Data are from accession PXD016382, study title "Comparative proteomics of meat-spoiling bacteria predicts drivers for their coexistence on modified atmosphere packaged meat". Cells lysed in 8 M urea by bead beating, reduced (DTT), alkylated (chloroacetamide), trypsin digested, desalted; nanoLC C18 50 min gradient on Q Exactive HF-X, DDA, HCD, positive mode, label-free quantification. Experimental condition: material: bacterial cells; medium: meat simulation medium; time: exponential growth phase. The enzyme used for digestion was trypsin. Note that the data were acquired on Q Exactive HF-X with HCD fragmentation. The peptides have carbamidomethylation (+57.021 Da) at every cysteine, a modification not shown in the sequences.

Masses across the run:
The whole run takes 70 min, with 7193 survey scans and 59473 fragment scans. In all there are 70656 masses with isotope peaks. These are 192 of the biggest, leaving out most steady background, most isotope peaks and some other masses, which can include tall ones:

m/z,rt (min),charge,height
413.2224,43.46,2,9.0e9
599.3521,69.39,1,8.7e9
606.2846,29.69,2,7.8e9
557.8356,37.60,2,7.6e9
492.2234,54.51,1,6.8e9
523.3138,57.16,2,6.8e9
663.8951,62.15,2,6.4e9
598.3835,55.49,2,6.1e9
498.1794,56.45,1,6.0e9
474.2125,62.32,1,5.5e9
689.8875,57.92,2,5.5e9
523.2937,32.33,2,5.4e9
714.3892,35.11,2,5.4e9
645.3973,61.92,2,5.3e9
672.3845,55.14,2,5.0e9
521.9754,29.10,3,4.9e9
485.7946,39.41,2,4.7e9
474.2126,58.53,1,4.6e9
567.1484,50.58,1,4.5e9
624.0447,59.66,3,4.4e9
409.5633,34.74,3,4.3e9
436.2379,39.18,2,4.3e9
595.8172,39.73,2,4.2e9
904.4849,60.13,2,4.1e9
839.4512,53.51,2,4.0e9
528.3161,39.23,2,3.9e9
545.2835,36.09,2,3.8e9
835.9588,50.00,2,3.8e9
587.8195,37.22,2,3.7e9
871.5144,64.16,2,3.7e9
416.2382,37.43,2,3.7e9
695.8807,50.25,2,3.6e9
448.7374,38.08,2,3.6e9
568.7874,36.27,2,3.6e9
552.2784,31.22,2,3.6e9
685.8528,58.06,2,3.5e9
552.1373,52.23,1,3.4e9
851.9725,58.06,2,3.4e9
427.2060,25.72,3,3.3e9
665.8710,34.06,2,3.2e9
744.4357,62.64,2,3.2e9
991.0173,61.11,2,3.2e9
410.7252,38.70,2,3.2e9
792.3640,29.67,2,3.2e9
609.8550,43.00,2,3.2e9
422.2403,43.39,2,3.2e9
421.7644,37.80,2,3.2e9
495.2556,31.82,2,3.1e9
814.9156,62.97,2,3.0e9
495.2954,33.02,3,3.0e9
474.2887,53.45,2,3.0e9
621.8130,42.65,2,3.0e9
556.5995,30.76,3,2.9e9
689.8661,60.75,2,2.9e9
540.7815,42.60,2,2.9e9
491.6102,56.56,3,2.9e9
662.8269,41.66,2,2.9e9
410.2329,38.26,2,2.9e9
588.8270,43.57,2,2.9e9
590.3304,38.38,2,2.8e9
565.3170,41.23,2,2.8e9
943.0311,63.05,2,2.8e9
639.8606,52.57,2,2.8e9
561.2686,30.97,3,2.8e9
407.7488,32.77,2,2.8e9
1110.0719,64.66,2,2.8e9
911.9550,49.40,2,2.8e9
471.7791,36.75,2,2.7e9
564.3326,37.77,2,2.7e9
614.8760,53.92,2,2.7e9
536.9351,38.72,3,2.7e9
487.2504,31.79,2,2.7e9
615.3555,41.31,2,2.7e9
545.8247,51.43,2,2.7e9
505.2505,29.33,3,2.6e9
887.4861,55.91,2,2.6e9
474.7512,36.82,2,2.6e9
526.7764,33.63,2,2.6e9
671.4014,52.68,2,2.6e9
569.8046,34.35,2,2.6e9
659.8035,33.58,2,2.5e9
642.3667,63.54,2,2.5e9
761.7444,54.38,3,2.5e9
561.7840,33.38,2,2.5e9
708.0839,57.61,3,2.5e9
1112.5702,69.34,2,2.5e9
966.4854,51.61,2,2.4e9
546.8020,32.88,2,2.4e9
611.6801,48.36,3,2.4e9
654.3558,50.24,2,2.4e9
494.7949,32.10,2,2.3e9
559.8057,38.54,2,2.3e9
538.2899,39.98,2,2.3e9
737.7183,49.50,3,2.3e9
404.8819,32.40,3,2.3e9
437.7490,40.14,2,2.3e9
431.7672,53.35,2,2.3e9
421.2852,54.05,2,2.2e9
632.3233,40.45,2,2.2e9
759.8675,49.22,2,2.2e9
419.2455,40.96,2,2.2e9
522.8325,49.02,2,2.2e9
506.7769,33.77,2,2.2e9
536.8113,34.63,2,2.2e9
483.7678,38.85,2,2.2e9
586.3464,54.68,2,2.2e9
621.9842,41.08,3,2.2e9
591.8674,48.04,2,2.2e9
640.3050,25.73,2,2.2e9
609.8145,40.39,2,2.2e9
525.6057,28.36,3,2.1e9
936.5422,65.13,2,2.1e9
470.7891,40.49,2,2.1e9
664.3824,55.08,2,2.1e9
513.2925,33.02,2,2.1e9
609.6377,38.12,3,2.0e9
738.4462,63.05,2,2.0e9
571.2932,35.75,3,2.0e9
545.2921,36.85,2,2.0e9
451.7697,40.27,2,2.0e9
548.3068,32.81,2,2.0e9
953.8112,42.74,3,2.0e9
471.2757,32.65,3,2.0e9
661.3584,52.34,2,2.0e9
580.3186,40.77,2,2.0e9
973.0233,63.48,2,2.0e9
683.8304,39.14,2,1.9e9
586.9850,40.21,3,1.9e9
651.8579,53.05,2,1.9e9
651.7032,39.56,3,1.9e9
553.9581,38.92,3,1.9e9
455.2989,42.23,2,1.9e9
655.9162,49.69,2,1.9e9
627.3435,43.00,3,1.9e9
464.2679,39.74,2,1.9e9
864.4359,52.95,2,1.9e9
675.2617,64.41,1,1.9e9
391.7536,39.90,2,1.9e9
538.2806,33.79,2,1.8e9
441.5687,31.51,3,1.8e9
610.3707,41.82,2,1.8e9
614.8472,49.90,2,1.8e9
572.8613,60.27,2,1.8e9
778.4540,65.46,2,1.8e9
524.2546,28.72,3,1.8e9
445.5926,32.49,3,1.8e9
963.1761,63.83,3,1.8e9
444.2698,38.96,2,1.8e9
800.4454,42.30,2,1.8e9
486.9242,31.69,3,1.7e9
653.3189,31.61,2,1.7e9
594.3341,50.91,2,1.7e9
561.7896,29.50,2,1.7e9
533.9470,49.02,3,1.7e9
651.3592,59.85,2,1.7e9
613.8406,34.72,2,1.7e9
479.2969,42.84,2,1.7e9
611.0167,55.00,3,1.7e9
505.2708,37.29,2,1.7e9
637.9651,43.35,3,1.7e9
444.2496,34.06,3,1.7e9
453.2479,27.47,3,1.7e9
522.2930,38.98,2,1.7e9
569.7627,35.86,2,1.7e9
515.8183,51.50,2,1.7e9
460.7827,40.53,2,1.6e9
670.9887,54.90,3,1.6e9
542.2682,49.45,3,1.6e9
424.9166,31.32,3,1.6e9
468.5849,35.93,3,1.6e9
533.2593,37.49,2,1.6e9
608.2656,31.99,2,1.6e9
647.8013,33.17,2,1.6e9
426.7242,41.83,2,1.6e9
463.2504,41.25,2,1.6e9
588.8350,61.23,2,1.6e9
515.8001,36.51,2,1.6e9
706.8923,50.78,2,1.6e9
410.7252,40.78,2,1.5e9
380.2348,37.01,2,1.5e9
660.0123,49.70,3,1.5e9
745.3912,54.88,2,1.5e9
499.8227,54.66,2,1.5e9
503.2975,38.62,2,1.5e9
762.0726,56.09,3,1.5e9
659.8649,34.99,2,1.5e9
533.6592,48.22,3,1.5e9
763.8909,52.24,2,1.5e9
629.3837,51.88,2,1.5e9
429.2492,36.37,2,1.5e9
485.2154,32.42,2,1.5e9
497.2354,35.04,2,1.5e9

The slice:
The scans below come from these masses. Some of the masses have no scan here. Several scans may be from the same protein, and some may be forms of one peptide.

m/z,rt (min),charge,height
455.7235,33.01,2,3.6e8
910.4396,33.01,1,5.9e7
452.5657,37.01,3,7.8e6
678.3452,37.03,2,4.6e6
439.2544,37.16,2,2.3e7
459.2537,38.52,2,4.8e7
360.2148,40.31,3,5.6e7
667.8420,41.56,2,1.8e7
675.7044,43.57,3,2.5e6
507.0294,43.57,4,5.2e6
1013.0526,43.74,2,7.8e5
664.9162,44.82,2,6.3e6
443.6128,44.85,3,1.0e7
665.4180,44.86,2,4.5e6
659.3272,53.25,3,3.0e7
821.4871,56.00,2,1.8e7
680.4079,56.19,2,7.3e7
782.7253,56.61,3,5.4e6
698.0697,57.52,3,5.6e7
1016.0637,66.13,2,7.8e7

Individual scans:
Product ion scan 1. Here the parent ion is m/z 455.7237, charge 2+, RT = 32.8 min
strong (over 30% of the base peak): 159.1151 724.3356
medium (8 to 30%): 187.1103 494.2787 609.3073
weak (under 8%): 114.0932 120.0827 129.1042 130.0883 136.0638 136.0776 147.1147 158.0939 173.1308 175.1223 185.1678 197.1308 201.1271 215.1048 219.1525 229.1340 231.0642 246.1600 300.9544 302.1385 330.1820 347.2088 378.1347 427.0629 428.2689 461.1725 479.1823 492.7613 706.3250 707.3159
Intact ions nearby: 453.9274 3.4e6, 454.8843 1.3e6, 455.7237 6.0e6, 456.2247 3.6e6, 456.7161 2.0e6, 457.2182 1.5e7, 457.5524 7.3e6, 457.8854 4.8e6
Rank 1: SVDDFTAR
Confidence: very strong, 99%
Source protein: Flavodoxin (CKN69_01900, A0A2R7ZZI7)
Peaks accounted for:
mz,ion
120.0827,imm. F
158.0939,y1-NH3
159.1151,a2
175.1223,y1
187.1103,b2
215.1048,internal VD
229.1340,y2-NH3
231.0642,internal DD
246.1600,y2
302.1385,b3
330.1820,y3-NH3
347.2088,y3
378.1347,internal DDF
479.1823,internal DDFT
494.2787,y4
609.3073,y5
706.3250,y6-H2O
707.3159,y6-NH3
724.3356,y6

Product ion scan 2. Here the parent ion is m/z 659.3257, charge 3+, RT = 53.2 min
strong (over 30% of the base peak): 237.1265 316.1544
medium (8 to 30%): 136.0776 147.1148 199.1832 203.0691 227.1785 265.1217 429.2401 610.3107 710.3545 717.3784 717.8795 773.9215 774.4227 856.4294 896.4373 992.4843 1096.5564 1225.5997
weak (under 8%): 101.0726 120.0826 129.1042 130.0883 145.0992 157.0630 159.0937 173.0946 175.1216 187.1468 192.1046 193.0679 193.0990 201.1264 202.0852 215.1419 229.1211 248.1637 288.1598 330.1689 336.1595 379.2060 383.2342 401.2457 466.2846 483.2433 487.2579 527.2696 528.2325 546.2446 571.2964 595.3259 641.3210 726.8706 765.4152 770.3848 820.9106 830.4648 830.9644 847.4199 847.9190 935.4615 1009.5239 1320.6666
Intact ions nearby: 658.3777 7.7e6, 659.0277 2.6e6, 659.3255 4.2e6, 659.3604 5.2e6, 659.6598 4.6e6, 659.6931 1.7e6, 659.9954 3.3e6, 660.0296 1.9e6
Rank 1: TYATSNLESLWDEYKR
Confidence: very strong, 99%
Source protein: Nicotinate phosphoribosyltransferase (CKN69_00225, A0A2R7ZXR6)
Peaks accounted for:
mz,ion
136.0776,imm. Y
145.0992,internal AT-CO
159.0937,imm. W
173.0946,internal AT
175.1216,y1
201.1264,internal SL
202.0852,internal SN
237.1265,a2
265.1217,b2
330.1689,internal LES
336.1595,b3
466.2846,y3
595.3259,y4
710.3545,y5
726.8706,y11²⁺
770.3848,y12²⁺
820.9106,y13²⁺
847.4199,y14-H2O²⁺
847.9190,y14-NH3²⁺
856.4294,y14²⁺
896.4373,y6
1009.5239,y7
1096.5564,y8
1225.5997,y9
1320.6666,y10-H2O

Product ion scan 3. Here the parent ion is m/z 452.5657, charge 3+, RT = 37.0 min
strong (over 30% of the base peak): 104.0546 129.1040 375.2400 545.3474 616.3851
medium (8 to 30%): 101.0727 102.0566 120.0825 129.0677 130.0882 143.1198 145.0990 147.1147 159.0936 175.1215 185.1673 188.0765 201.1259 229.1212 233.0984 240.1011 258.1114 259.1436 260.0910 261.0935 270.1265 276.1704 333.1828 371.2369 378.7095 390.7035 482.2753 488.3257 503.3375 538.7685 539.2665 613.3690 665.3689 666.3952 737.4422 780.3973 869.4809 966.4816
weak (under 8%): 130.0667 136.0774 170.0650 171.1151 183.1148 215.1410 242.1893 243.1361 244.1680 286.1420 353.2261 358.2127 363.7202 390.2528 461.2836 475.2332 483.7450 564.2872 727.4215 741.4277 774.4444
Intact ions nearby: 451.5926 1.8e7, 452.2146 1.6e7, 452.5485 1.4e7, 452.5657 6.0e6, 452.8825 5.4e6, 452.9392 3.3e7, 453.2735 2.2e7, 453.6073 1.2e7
Rank 1: LDSGDMAYISKR
Confidence: very strong, 99%
Source protein: Nicotinate phosphoribosyltransferase (CKN69_00225, A0A2R7ZXR6)
Peaks accounted for:
mz,ion
104.0546,imm. M
136.0774,imm. Y
175.1215,y1
201.1259,a2
229.1212,b2
390.2528,y3
483.7450,y8-NH3²⁺
503.3375,y4
564.2872,y10²⁺
666.3952,y5
737.4422,y6
966.4816,y8-NH3
Probable second peptide in the scan: LKELEQAGIVTR (3+, m/z 452.94): b2 242.1893, y2 276.1704, b3 371.2369, y3 375.2400, y4 488.3257, y5 545.3474, b5 613.3690, y6 616.3851, b6 741.4277, b8 869.4809

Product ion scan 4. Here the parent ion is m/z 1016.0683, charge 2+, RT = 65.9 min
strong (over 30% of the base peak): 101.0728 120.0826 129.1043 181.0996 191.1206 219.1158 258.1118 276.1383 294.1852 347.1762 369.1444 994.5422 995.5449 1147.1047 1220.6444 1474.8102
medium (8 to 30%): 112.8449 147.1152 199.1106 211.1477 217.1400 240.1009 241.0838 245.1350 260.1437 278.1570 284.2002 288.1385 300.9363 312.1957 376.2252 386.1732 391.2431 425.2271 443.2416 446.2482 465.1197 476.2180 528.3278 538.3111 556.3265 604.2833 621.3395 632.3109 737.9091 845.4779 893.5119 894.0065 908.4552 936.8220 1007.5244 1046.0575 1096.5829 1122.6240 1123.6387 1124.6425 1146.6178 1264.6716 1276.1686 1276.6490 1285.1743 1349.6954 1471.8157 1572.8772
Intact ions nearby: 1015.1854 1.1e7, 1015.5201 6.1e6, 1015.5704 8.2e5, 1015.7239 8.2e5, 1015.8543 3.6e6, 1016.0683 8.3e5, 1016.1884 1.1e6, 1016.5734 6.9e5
Rank 1: MLPTLPIGSIVYLADGNQK selected as M+1
Confidence: strong, 90%
Source protein: DUF4176 domain-containing protein (CKN69_01105, A0A7Z8D1M2)
Peaks accounted for:
mz,ion
101.0728,imm. Q
129.1043,y1-H2O
147.1152,y1
217.1400,a2
245.1350,b2
425.2271,b4-H2O
443.2416,b4
446.2482,y4
528.3278,a5
538.3111,b5-H2O
556.3265,b5
632.3109,y6
737.9091,y14²⁺
893.5119,y17²⁺
894.0065,y17²⁺ 13C
908.4552,y8
1007.5244,y9
1264.6716,y12
1474.8102,y14

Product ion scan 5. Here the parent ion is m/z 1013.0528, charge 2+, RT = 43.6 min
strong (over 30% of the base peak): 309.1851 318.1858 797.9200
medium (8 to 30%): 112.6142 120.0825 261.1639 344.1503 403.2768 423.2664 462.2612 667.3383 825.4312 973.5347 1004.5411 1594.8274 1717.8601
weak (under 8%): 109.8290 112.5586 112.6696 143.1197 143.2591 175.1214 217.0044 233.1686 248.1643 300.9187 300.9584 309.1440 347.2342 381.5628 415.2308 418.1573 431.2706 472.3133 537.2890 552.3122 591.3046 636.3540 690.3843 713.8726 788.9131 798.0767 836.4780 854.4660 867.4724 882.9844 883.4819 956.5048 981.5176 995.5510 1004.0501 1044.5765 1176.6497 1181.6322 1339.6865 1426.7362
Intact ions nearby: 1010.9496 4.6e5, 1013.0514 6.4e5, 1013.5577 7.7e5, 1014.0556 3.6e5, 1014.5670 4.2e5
Rank 1: IFGIPASGTHAHSLVQAYR
Confidence: very strong, 99%
Source protein: Nicotinate phosphoribosyltransferase (CKN69_00225, A0A2R7ZXR6)
Peaks accounted for:
mz,ion
120.0825,imm. F
175.1214,y1
233.1686,a2
261.1639,b2
318.1858,b3
403.2768,a4
431.2706,b4
537.2890,y4
636.3540,y5
713.8726,y13²⁺
788.9131,y15-H2O²⁺
797.9200,y15²⁺
836.4780,y7
854.4660,y16²⁺
956.5048,y18²⁺
973.5347,y8
981.5176,b10
1004.0501,precursor-H2O²⁺
1004.5411,precursor-NH3²⁺
1044.5765,y9
1181.6322,y10
1426.7362,y13
1594.8274,y15

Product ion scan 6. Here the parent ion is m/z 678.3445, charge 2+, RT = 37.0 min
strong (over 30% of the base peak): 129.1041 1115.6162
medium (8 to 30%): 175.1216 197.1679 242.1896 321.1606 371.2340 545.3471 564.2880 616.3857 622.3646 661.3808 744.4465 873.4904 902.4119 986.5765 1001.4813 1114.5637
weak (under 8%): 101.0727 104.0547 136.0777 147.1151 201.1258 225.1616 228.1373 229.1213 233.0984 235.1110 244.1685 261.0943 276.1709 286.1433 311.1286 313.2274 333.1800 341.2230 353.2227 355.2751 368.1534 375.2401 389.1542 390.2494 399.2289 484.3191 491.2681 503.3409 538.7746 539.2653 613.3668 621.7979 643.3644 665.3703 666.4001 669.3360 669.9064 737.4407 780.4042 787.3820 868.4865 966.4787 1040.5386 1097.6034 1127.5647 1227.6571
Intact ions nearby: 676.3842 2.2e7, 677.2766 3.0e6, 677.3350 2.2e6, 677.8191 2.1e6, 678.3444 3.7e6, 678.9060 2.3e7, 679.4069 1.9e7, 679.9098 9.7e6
Same neutral mass as scan 3, in a different charge state and at about the same time. The peaks in common include that scan's b2, y1, y3, y4, y5, y6 and y10²⁺.
Rank 1: LDSGDMAYISKR
Confidence: strong, 90%
Source protein: Nicotinate phosphoribosyltransferase (CKN69_00225, A0A2R7ZXR6)
Peaks accounted for:
mz,ion
104.0547,imm. M
136.0777,imm. Y
175.1216,y1
201.1258,a2
229.1213,b2
390.2494,y3
503.3409,y4
564.2880,y10²⁺
621.7979,y11²⁺
666.4001,y5
669.3360,precursor-H2O²⁺
737.4407,y6
868.4865,y7
966.4787,y8-NH3
1040.5386,y9
1127.5647,y10
Probable second peptide in the scan: LKELEQAGIVTR (2+, m/z 678.90): b2 242.1896, y2 276.1709, b3 371.2340, y3 375.2401, b4 484.3191, y5 545.3471, b5 613.3668, y6 616.3857, y7 744.4465, y8 873.4904, y9 986.5765, y10 1115.6162

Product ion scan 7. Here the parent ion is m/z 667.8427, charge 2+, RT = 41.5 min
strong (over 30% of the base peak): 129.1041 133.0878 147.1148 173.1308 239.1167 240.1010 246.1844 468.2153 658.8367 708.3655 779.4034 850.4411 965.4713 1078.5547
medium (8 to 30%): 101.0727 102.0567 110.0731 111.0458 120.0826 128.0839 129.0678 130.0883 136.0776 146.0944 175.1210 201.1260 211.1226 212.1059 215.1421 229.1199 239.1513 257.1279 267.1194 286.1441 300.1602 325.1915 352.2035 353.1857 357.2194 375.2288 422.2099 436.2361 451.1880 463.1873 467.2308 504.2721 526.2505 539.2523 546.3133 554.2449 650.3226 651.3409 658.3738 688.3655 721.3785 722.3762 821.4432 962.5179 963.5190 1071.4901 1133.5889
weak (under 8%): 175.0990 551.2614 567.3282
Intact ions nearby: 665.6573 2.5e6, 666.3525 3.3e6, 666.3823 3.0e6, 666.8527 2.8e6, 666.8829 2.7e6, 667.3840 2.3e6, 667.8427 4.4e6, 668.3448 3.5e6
Rank 1: QQLDAAGFEEVK
Confidence: very strong, 99%
Source protein: Nicotinate phosphoribosyltransferase (CKN69_00225, A0A2R7ZXR6)
Peaks accounted for:
mz,ion
101.0727,a1
102.0567,imm. E
120.0826,imm. F
129.0678,internal AG
129.1041,y1-H2O
130.0883,y1-NH3
147.1148,y1
201.1260,internal LD-CO
229.1199,internal LD
239.1167,b2-H2O
240.1010,b2-NH3
246.1844,y2
257.1279,b2
300.1602,internal LDA
352.2035,b3-H2O
353.1857,b3-NH3
357.2194,y3-H2O
375.2288,y3
463.1873,internal GFEE
467.2308,b4-H2O
468.2153,b4-NH3
504.2721,y4
539.2523,b5-NH3
651.3409,y5
658.8367,precursor-H2O²⁺
708.3655,y6
779.4034,y7
850.4411,y8
965.4713,y9
1071.4901,b10-H2O
1078.5547,y10

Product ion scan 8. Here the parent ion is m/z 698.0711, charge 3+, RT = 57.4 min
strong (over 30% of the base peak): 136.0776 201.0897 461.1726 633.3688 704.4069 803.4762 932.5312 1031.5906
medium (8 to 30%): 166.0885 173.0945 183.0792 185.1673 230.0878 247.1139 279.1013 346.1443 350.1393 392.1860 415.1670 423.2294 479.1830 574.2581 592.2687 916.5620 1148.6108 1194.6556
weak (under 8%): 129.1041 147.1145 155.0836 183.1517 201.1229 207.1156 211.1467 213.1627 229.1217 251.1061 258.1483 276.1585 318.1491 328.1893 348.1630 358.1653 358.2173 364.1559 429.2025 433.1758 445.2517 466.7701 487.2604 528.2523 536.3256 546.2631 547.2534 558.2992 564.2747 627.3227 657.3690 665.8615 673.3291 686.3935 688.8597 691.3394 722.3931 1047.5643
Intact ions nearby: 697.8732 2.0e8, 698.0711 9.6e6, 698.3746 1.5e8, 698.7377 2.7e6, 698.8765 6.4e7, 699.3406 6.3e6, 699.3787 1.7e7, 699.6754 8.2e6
Rank 1: unassigned

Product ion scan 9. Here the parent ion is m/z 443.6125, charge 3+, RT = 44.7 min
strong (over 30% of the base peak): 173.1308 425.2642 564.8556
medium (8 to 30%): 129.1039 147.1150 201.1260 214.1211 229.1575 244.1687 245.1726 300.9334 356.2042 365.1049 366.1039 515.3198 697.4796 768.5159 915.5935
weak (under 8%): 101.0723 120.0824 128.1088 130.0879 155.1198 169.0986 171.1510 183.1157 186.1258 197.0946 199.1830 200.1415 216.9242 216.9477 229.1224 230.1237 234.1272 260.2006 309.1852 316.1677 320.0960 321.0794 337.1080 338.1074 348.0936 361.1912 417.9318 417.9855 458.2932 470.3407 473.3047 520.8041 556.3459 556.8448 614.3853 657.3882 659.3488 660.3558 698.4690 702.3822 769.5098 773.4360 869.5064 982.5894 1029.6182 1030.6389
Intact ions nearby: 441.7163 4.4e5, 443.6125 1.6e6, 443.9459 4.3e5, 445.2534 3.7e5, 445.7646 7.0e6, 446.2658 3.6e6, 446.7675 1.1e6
Rank 1: TVVNFAARPLLK
Confidence: very strong, 99%
Source protein: Nicotinate phosphoribosyltransferase (CKN69_00225, A0A2R7ZXR6)
Peaks accounted for:
mz,ion
120.0824,imm. F
129.1039,y1-H2O
130.0879,y1-NH3
147.1150,y1
173.1308,a2
183.1157,b2-H2O
186.1258,internal VN-CO
201.1260,b2
214.1211,internal VN
260.2006,y2
361.1912,internal VNF
458.2932,y8²⁺
470.3407,y4
515.3198,y9²⁺
556.3459,y10-NH3²⁺
556.8448,y10-NH3²⁺ 13C
564.8556,y10²⁺
614.3853,y11²⁺
697.4796,y6
768.5159,y7
915.5935,y8
1029.6182,y9

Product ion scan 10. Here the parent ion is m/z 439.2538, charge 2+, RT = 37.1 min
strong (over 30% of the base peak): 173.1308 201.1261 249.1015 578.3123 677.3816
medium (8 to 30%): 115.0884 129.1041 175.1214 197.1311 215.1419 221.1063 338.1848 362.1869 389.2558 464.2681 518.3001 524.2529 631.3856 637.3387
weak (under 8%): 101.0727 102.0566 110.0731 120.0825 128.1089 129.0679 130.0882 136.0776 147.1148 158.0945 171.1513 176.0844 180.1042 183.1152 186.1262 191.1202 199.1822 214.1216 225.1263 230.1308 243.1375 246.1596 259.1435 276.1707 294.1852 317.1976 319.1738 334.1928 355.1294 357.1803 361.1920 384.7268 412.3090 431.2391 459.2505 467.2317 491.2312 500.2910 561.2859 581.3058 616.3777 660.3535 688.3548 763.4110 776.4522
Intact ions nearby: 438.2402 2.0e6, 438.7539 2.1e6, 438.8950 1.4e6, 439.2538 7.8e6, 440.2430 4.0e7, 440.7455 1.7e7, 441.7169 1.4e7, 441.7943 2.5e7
Compared with scan 9, the neutral mass is about 451.32 Da lighter. Recurring here: scan 9's b2. Shifted by that mass: scan 9's y6 to 246.1596 (y2 here), y7 to 317.1976 (y3 here), y8 to 464.2681 (y4 here).
Rank 1: TVVNFAAR
Confidence: very strong, 99%
Source protein: Nicotinate phosphoribosyltransferase (CKN69_00225, A0A2R7ZXR6)
Peaks accounted for:
mz,ion
120.0825,imm. F
158.0945,y1-NH3
173.1308,a2
175.1214,y1
183.1152,b2-H2O
186.1262,internal VN-CO
201.1261,b2
214.1216,internal VN
246.1596,y2
317.1976,y3
361.1920,internal VNF
464.2681,y4
561.2859,y5-NH3
578.3123,y5
660.3535,y6-NH3
677.3816,y6
776.4522,y7

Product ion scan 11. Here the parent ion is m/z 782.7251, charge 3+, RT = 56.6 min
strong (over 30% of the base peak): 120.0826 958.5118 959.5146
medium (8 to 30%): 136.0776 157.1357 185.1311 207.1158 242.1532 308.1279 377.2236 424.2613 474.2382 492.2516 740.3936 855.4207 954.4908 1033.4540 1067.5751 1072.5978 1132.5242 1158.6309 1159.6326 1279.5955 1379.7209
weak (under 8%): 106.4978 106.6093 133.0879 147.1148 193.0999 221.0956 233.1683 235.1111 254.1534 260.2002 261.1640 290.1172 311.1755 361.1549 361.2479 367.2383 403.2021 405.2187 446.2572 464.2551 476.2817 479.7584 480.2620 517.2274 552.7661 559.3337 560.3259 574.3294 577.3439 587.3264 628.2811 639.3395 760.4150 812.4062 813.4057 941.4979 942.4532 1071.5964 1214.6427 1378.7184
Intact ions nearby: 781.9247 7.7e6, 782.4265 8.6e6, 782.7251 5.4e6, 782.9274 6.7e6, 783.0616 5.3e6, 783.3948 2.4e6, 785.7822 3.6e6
Rank 1: AYALTHTDCVFLVDTYDTLK
Confidence: very strong, 99%
Source protein: Nicotinate phosphoribosyltransferase (CKN69_00225, A0A2R7ZXR6)
Peaks accounted for:
mz,ion
120.0826,imm. F
136.0776,imm. Y
147.1148,y1
207.1158,a2
235.1111,b2
260.2002,y2
361.2479,y3
476.2817,y4
517.2274,b9²⁺
639.3395,y5
740.3936,y6
855.4207,y7
954.4908,y8
1033.4540,b9
1067.5751,y9
1132.5242,b10
1214.6427,y10
1279.5955,b11

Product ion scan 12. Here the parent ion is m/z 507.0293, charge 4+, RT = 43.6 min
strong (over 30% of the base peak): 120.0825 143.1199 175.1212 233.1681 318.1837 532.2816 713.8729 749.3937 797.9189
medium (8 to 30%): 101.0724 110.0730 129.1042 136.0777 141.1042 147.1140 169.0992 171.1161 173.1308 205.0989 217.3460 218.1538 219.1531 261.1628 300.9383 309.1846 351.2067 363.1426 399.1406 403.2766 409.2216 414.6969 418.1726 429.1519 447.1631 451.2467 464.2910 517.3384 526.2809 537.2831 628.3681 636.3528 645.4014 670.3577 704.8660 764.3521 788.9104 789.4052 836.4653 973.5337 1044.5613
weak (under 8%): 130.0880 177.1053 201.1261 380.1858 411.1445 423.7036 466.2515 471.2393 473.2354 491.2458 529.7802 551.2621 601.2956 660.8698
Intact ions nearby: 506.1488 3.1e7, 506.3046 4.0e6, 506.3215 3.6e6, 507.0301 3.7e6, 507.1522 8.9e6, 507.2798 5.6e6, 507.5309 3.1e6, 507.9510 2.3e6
Same neutral mass as scan 5, at another charge and at about the same time. Shared peaks include scan 5's y1, y4, y5, y7, y8, y9, y13²⁺ and y15²⁺.
Rank 1: IFGIPASGTHAHSLVQAYR
Confidence: very strong, 99%
Source protein: Nicotinate phosphoribosyltransferase (CKN69_00225, A0A2R7ZXR6)
Peaks accounted for:
mz,ion
101.0724,imm. Q
110.0730,imm. H
120.0825,imm. F
136.0777,imm. Y
141.1042,internal PA-CO
143.1199,internal GI-CO
169.0992,internal PA
171.1161,internal GI
173.1308,internal SL-CO
175.1212,y1
177.1053,internal FG-CO
201.1261,internal SL
205.0989,internal FG
233.1681,a2
261.1628,b2
318.1837,b3
409.2216,y3
532.2816,y15³⁺
537.2831,y4
551.2621,internal PASGTH
636.3528,y5
670.3577,y12²⁺
704.8660,y13-H2O²⁺
713.8729,y13²⁺
749.3937,y14²⁺
788.9104,y15-H2O²⁺
789.4052,y15-NH3²⁺
797.9189,y15²⁺
836.4653,y7
973.5337,y8
1044.5613,y9

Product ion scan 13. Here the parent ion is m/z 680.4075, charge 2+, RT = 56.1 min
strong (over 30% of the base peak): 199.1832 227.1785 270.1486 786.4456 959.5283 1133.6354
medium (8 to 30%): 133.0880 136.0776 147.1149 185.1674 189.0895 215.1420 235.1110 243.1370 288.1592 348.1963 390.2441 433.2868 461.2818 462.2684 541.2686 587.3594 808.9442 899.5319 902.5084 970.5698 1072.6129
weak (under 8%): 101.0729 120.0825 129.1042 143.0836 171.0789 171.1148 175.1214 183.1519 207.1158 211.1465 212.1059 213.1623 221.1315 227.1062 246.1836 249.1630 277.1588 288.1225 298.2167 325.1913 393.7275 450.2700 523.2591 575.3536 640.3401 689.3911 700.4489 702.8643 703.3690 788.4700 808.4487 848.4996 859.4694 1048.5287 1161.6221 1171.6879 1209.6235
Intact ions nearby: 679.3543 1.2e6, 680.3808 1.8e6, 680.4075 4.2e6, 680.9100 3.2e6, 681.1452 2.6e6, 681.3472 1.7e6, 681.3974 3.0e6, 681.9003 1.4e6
Rank 1: LIYALPNLSEVK
Confidence: very strong, 99%
Source protein: Nicotinate phosphoribosyltransferase (CKN69_00225, A0A2R7ZXR6)
Peaks accounted for:
mz,ion
129.1042,y1-H2O
136.0776,imm. Y
147.1149,y1
183.1519,internal LP-CO
199.1832,a2
207.1158,internal YA-CO
211.1465,internal LP
212.1059,internal PN
227.1785,b2
235.1110,internal YA
246.1836,y2
249.1630,internal IY-CO
277.1588,internal IY
325.1913,internal LPN
348.1963,internal IYA
390.2441,b3
393.7275,y7²⁺
433.2868,a4
450.2700,y8²⁺
461.2818,b4
541.2686,internal PNLSE
575.3536,y5
640.3401,internal PNLSEV
689.3911,y6
786.4456,y7
899.5319,y8
970.5698,y9
1133.6354,y10

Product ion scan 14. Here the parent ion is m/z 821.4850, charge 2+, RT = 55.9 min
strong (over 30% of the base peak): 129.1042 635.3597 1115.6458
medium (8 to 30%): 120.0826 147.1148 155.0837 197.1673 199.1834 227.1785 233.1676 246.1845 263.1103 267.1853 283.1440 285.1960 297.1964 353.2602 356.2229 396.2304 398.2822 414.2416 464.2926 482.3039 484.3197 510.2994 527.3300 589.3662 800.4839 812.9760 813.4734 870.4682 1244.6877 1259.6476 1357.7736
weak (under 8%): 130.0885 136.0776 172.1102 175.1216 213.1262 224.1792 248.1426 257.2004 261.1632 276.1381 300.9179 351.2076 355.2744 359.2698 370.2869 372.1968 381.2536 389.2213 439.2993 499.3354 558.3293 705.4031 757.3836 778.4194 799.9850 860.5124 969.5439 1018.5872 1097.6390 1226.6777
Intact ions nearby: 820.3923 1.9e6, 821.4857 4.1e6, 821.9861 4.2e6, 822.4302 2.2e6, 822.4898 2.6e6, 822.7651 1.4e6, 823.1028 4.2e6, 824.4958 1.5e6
Rank 1: unidentified

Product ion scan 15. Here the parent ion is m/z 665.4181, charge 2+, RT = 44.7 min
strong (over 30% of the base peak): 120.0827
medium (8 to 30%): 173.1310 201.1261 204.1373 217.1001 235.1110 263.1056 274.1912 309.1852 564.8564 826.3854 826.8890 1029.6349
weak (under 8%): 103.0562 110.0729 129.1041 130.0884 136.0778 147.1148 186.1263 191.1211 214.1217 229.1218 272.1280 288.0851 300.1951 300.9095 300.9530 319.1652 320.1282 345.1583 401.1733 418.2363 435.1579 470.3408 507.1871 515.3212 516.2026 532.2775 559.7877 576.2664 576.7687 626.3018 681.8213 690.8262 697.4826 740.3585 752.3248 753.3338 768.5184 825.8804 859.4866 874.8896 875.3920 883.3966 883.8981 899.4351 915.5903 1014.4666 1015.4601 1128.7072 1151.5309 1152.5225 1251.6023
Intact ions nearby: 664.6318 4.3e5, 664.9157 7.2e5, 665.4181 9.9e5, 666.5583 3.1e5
Rank 1: TVVNFAARPLLK selected as M+1
Confidence: very strong, 99%
Source protein: Nicotinate phosphoribosyltransferase (CKN69_00225, A0A2R7ZXR6)
Peaks accounted for:
mz,ion
120.0827,imm. F
129.1041,y1-H2O
130.0884,y1-NH3
147.1148,y1
173.1310,a2
186.1263,internal VN-CO
201.1261,b2
214.1217,internal VN
300.1951,b3
470.3408,y4
515.3212,y9²⁺
564.8564,y10²⁺
697.4826,y6
768.5184,y7
859.4866,b8
915.5903,y8
1029.6349,y9
1128.7072,y10

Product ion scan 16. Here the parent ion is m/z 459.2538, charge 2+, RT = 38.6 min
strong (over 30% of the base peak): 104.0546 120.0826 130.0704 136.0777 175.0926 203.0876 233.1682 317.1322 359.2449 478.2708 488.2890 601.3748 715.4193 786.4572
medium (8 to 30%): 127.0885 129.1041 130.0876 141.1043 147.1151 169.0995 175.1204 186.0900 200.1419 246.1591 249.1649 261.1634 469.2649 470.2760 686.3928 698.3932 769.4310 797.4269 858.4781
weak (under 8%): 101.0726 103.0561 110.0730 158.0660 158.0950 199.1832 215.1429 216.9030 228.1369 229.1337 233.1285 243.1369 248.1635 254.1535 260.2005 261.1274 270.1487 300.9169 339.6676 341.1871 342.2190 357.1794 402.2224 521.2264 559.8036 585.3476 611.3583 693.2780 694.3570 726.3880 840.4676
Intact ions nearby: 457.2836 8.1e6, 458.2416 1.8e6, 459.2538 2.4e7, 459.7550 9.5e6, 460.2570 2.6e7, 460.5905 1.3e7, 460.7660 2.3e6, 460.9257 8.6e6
Rank 1: MANIELAR
Confidence: very strong, 99%
Source protein: Nicotinate phosphoribosyltransferase (CKN69_00225, A0A2R7ZXR6)
Peaks accounted for:
mz,ion
104.0546,imm. M
158.0950,y1-NH3
175.0926,a2
175.1204,y1
186.0900,internal AN
200.1419,internal NI-CO
203.0876,b2
215.1429,internal IE-CO
228.1369,internal NI
229.1337,y2-NH3
243.1369,internal IE
246.1591,y2
317.1322,b3
342.2190,y3-NH3
357.1794,internal NIE
359.2449,y3
470.2760,y4-H2O
488.2890,y4
601.3748,y5
698.3932,y6-NH3
715.4193,y6
769.4310,y7-NH3
786.4572,y7

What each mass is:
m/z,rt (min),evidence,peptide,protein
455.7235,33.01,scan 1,SVDDFTAR,Flavodoxin (A0A2R7ZZI7)
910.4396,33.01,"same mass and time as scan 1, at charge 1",SVDDFTAR,Flavodoxin (A0A2R7ZZI7)
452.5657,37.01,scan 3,LDSGDMAYISKR,Nicotinate phosphoribosyltransferase (A0A2R7ZXR6)
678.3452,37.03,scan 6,LDSGDMAYISKR,Nicotinate phosphoribosyltransferase (A0A2R7ZXR6)
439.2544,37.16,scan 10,TVVNFAAR,Nicotinate phosphoribosyltransferase (A0A2R7ZXR6)
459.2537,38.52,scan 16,MANIELAR,Nicotinate phosphoribosyltransferase (A0A2R7ZXR6)
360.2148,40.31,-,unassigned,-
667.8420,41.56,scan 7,QQLDAAGFEEVK,Nicotinate phosphoribosyltransferase (A0A2R7ZXR6)
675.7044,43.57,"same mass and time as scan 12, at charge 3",IFGIPASGTHAHSLVQAYR,Nicotinate phosphoribosyltransferase (A0A2R7ZXR6)
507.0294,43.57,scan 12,IFGIPASGTHAHSLVQAYR,Nicotinate phosphoribosyltransferase (A0A2R7ZXR6)
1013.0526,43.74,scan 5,IFGIPASGTHAHSLVQAYR,Nicotinate phosphoribosyltransferase (A0A2R7ZXR6)
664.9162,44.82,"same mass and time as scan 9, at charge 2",TVVNFAARPLLK,Nicotinate phosphoribosyltransferase (A0A2R7ZXR6)
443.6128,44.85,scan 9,TVVNFAARPLLK,Nicotinate phosphoribosyltransferase (A0A2R7ZXR6)
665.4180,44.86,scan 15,TVVNFAARPLLK selected as M+1,Nicotinate phosphoribosyltransferase (A0A2R7ZXR6)
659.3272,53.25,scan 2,TYATSNLESLWDEYKR,Nicotinate phosphoribosyltransferase (A0A2R7ZXR6)
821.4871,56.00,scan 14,unassigned,-
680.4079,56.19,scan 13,LIYALPNLSEVK,Nicotinate phosphoribosyltransferase (A0A2R7ZXR6)
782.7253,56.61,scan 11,AYALTHTDCVFLVDTYDTLK,Nicotinate phosphoribosyltransferase (A0A2R7ZXR6)
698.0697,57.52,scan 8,unassigned,-
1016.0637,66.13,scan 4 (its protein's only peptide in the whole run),MLPTLPIGSIVYLADGNQK selected as M+1,DUF4176 domain-containing protein (A0A7Z8D1M2) (rests on one peptide)

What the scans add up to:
- Scans 2, 3, 5, 6, 7, 9, 10, 11, 12, 13, 15 and 16: 9 peptides of Nicotinate phosphoribosyltransferase (CKN69_00225, A0A2R7ZXR6). These scans cover residues 194-212, 220-239, 263-274, 277-288, 407-418, 426-453 and 473-480 of its 492 residues.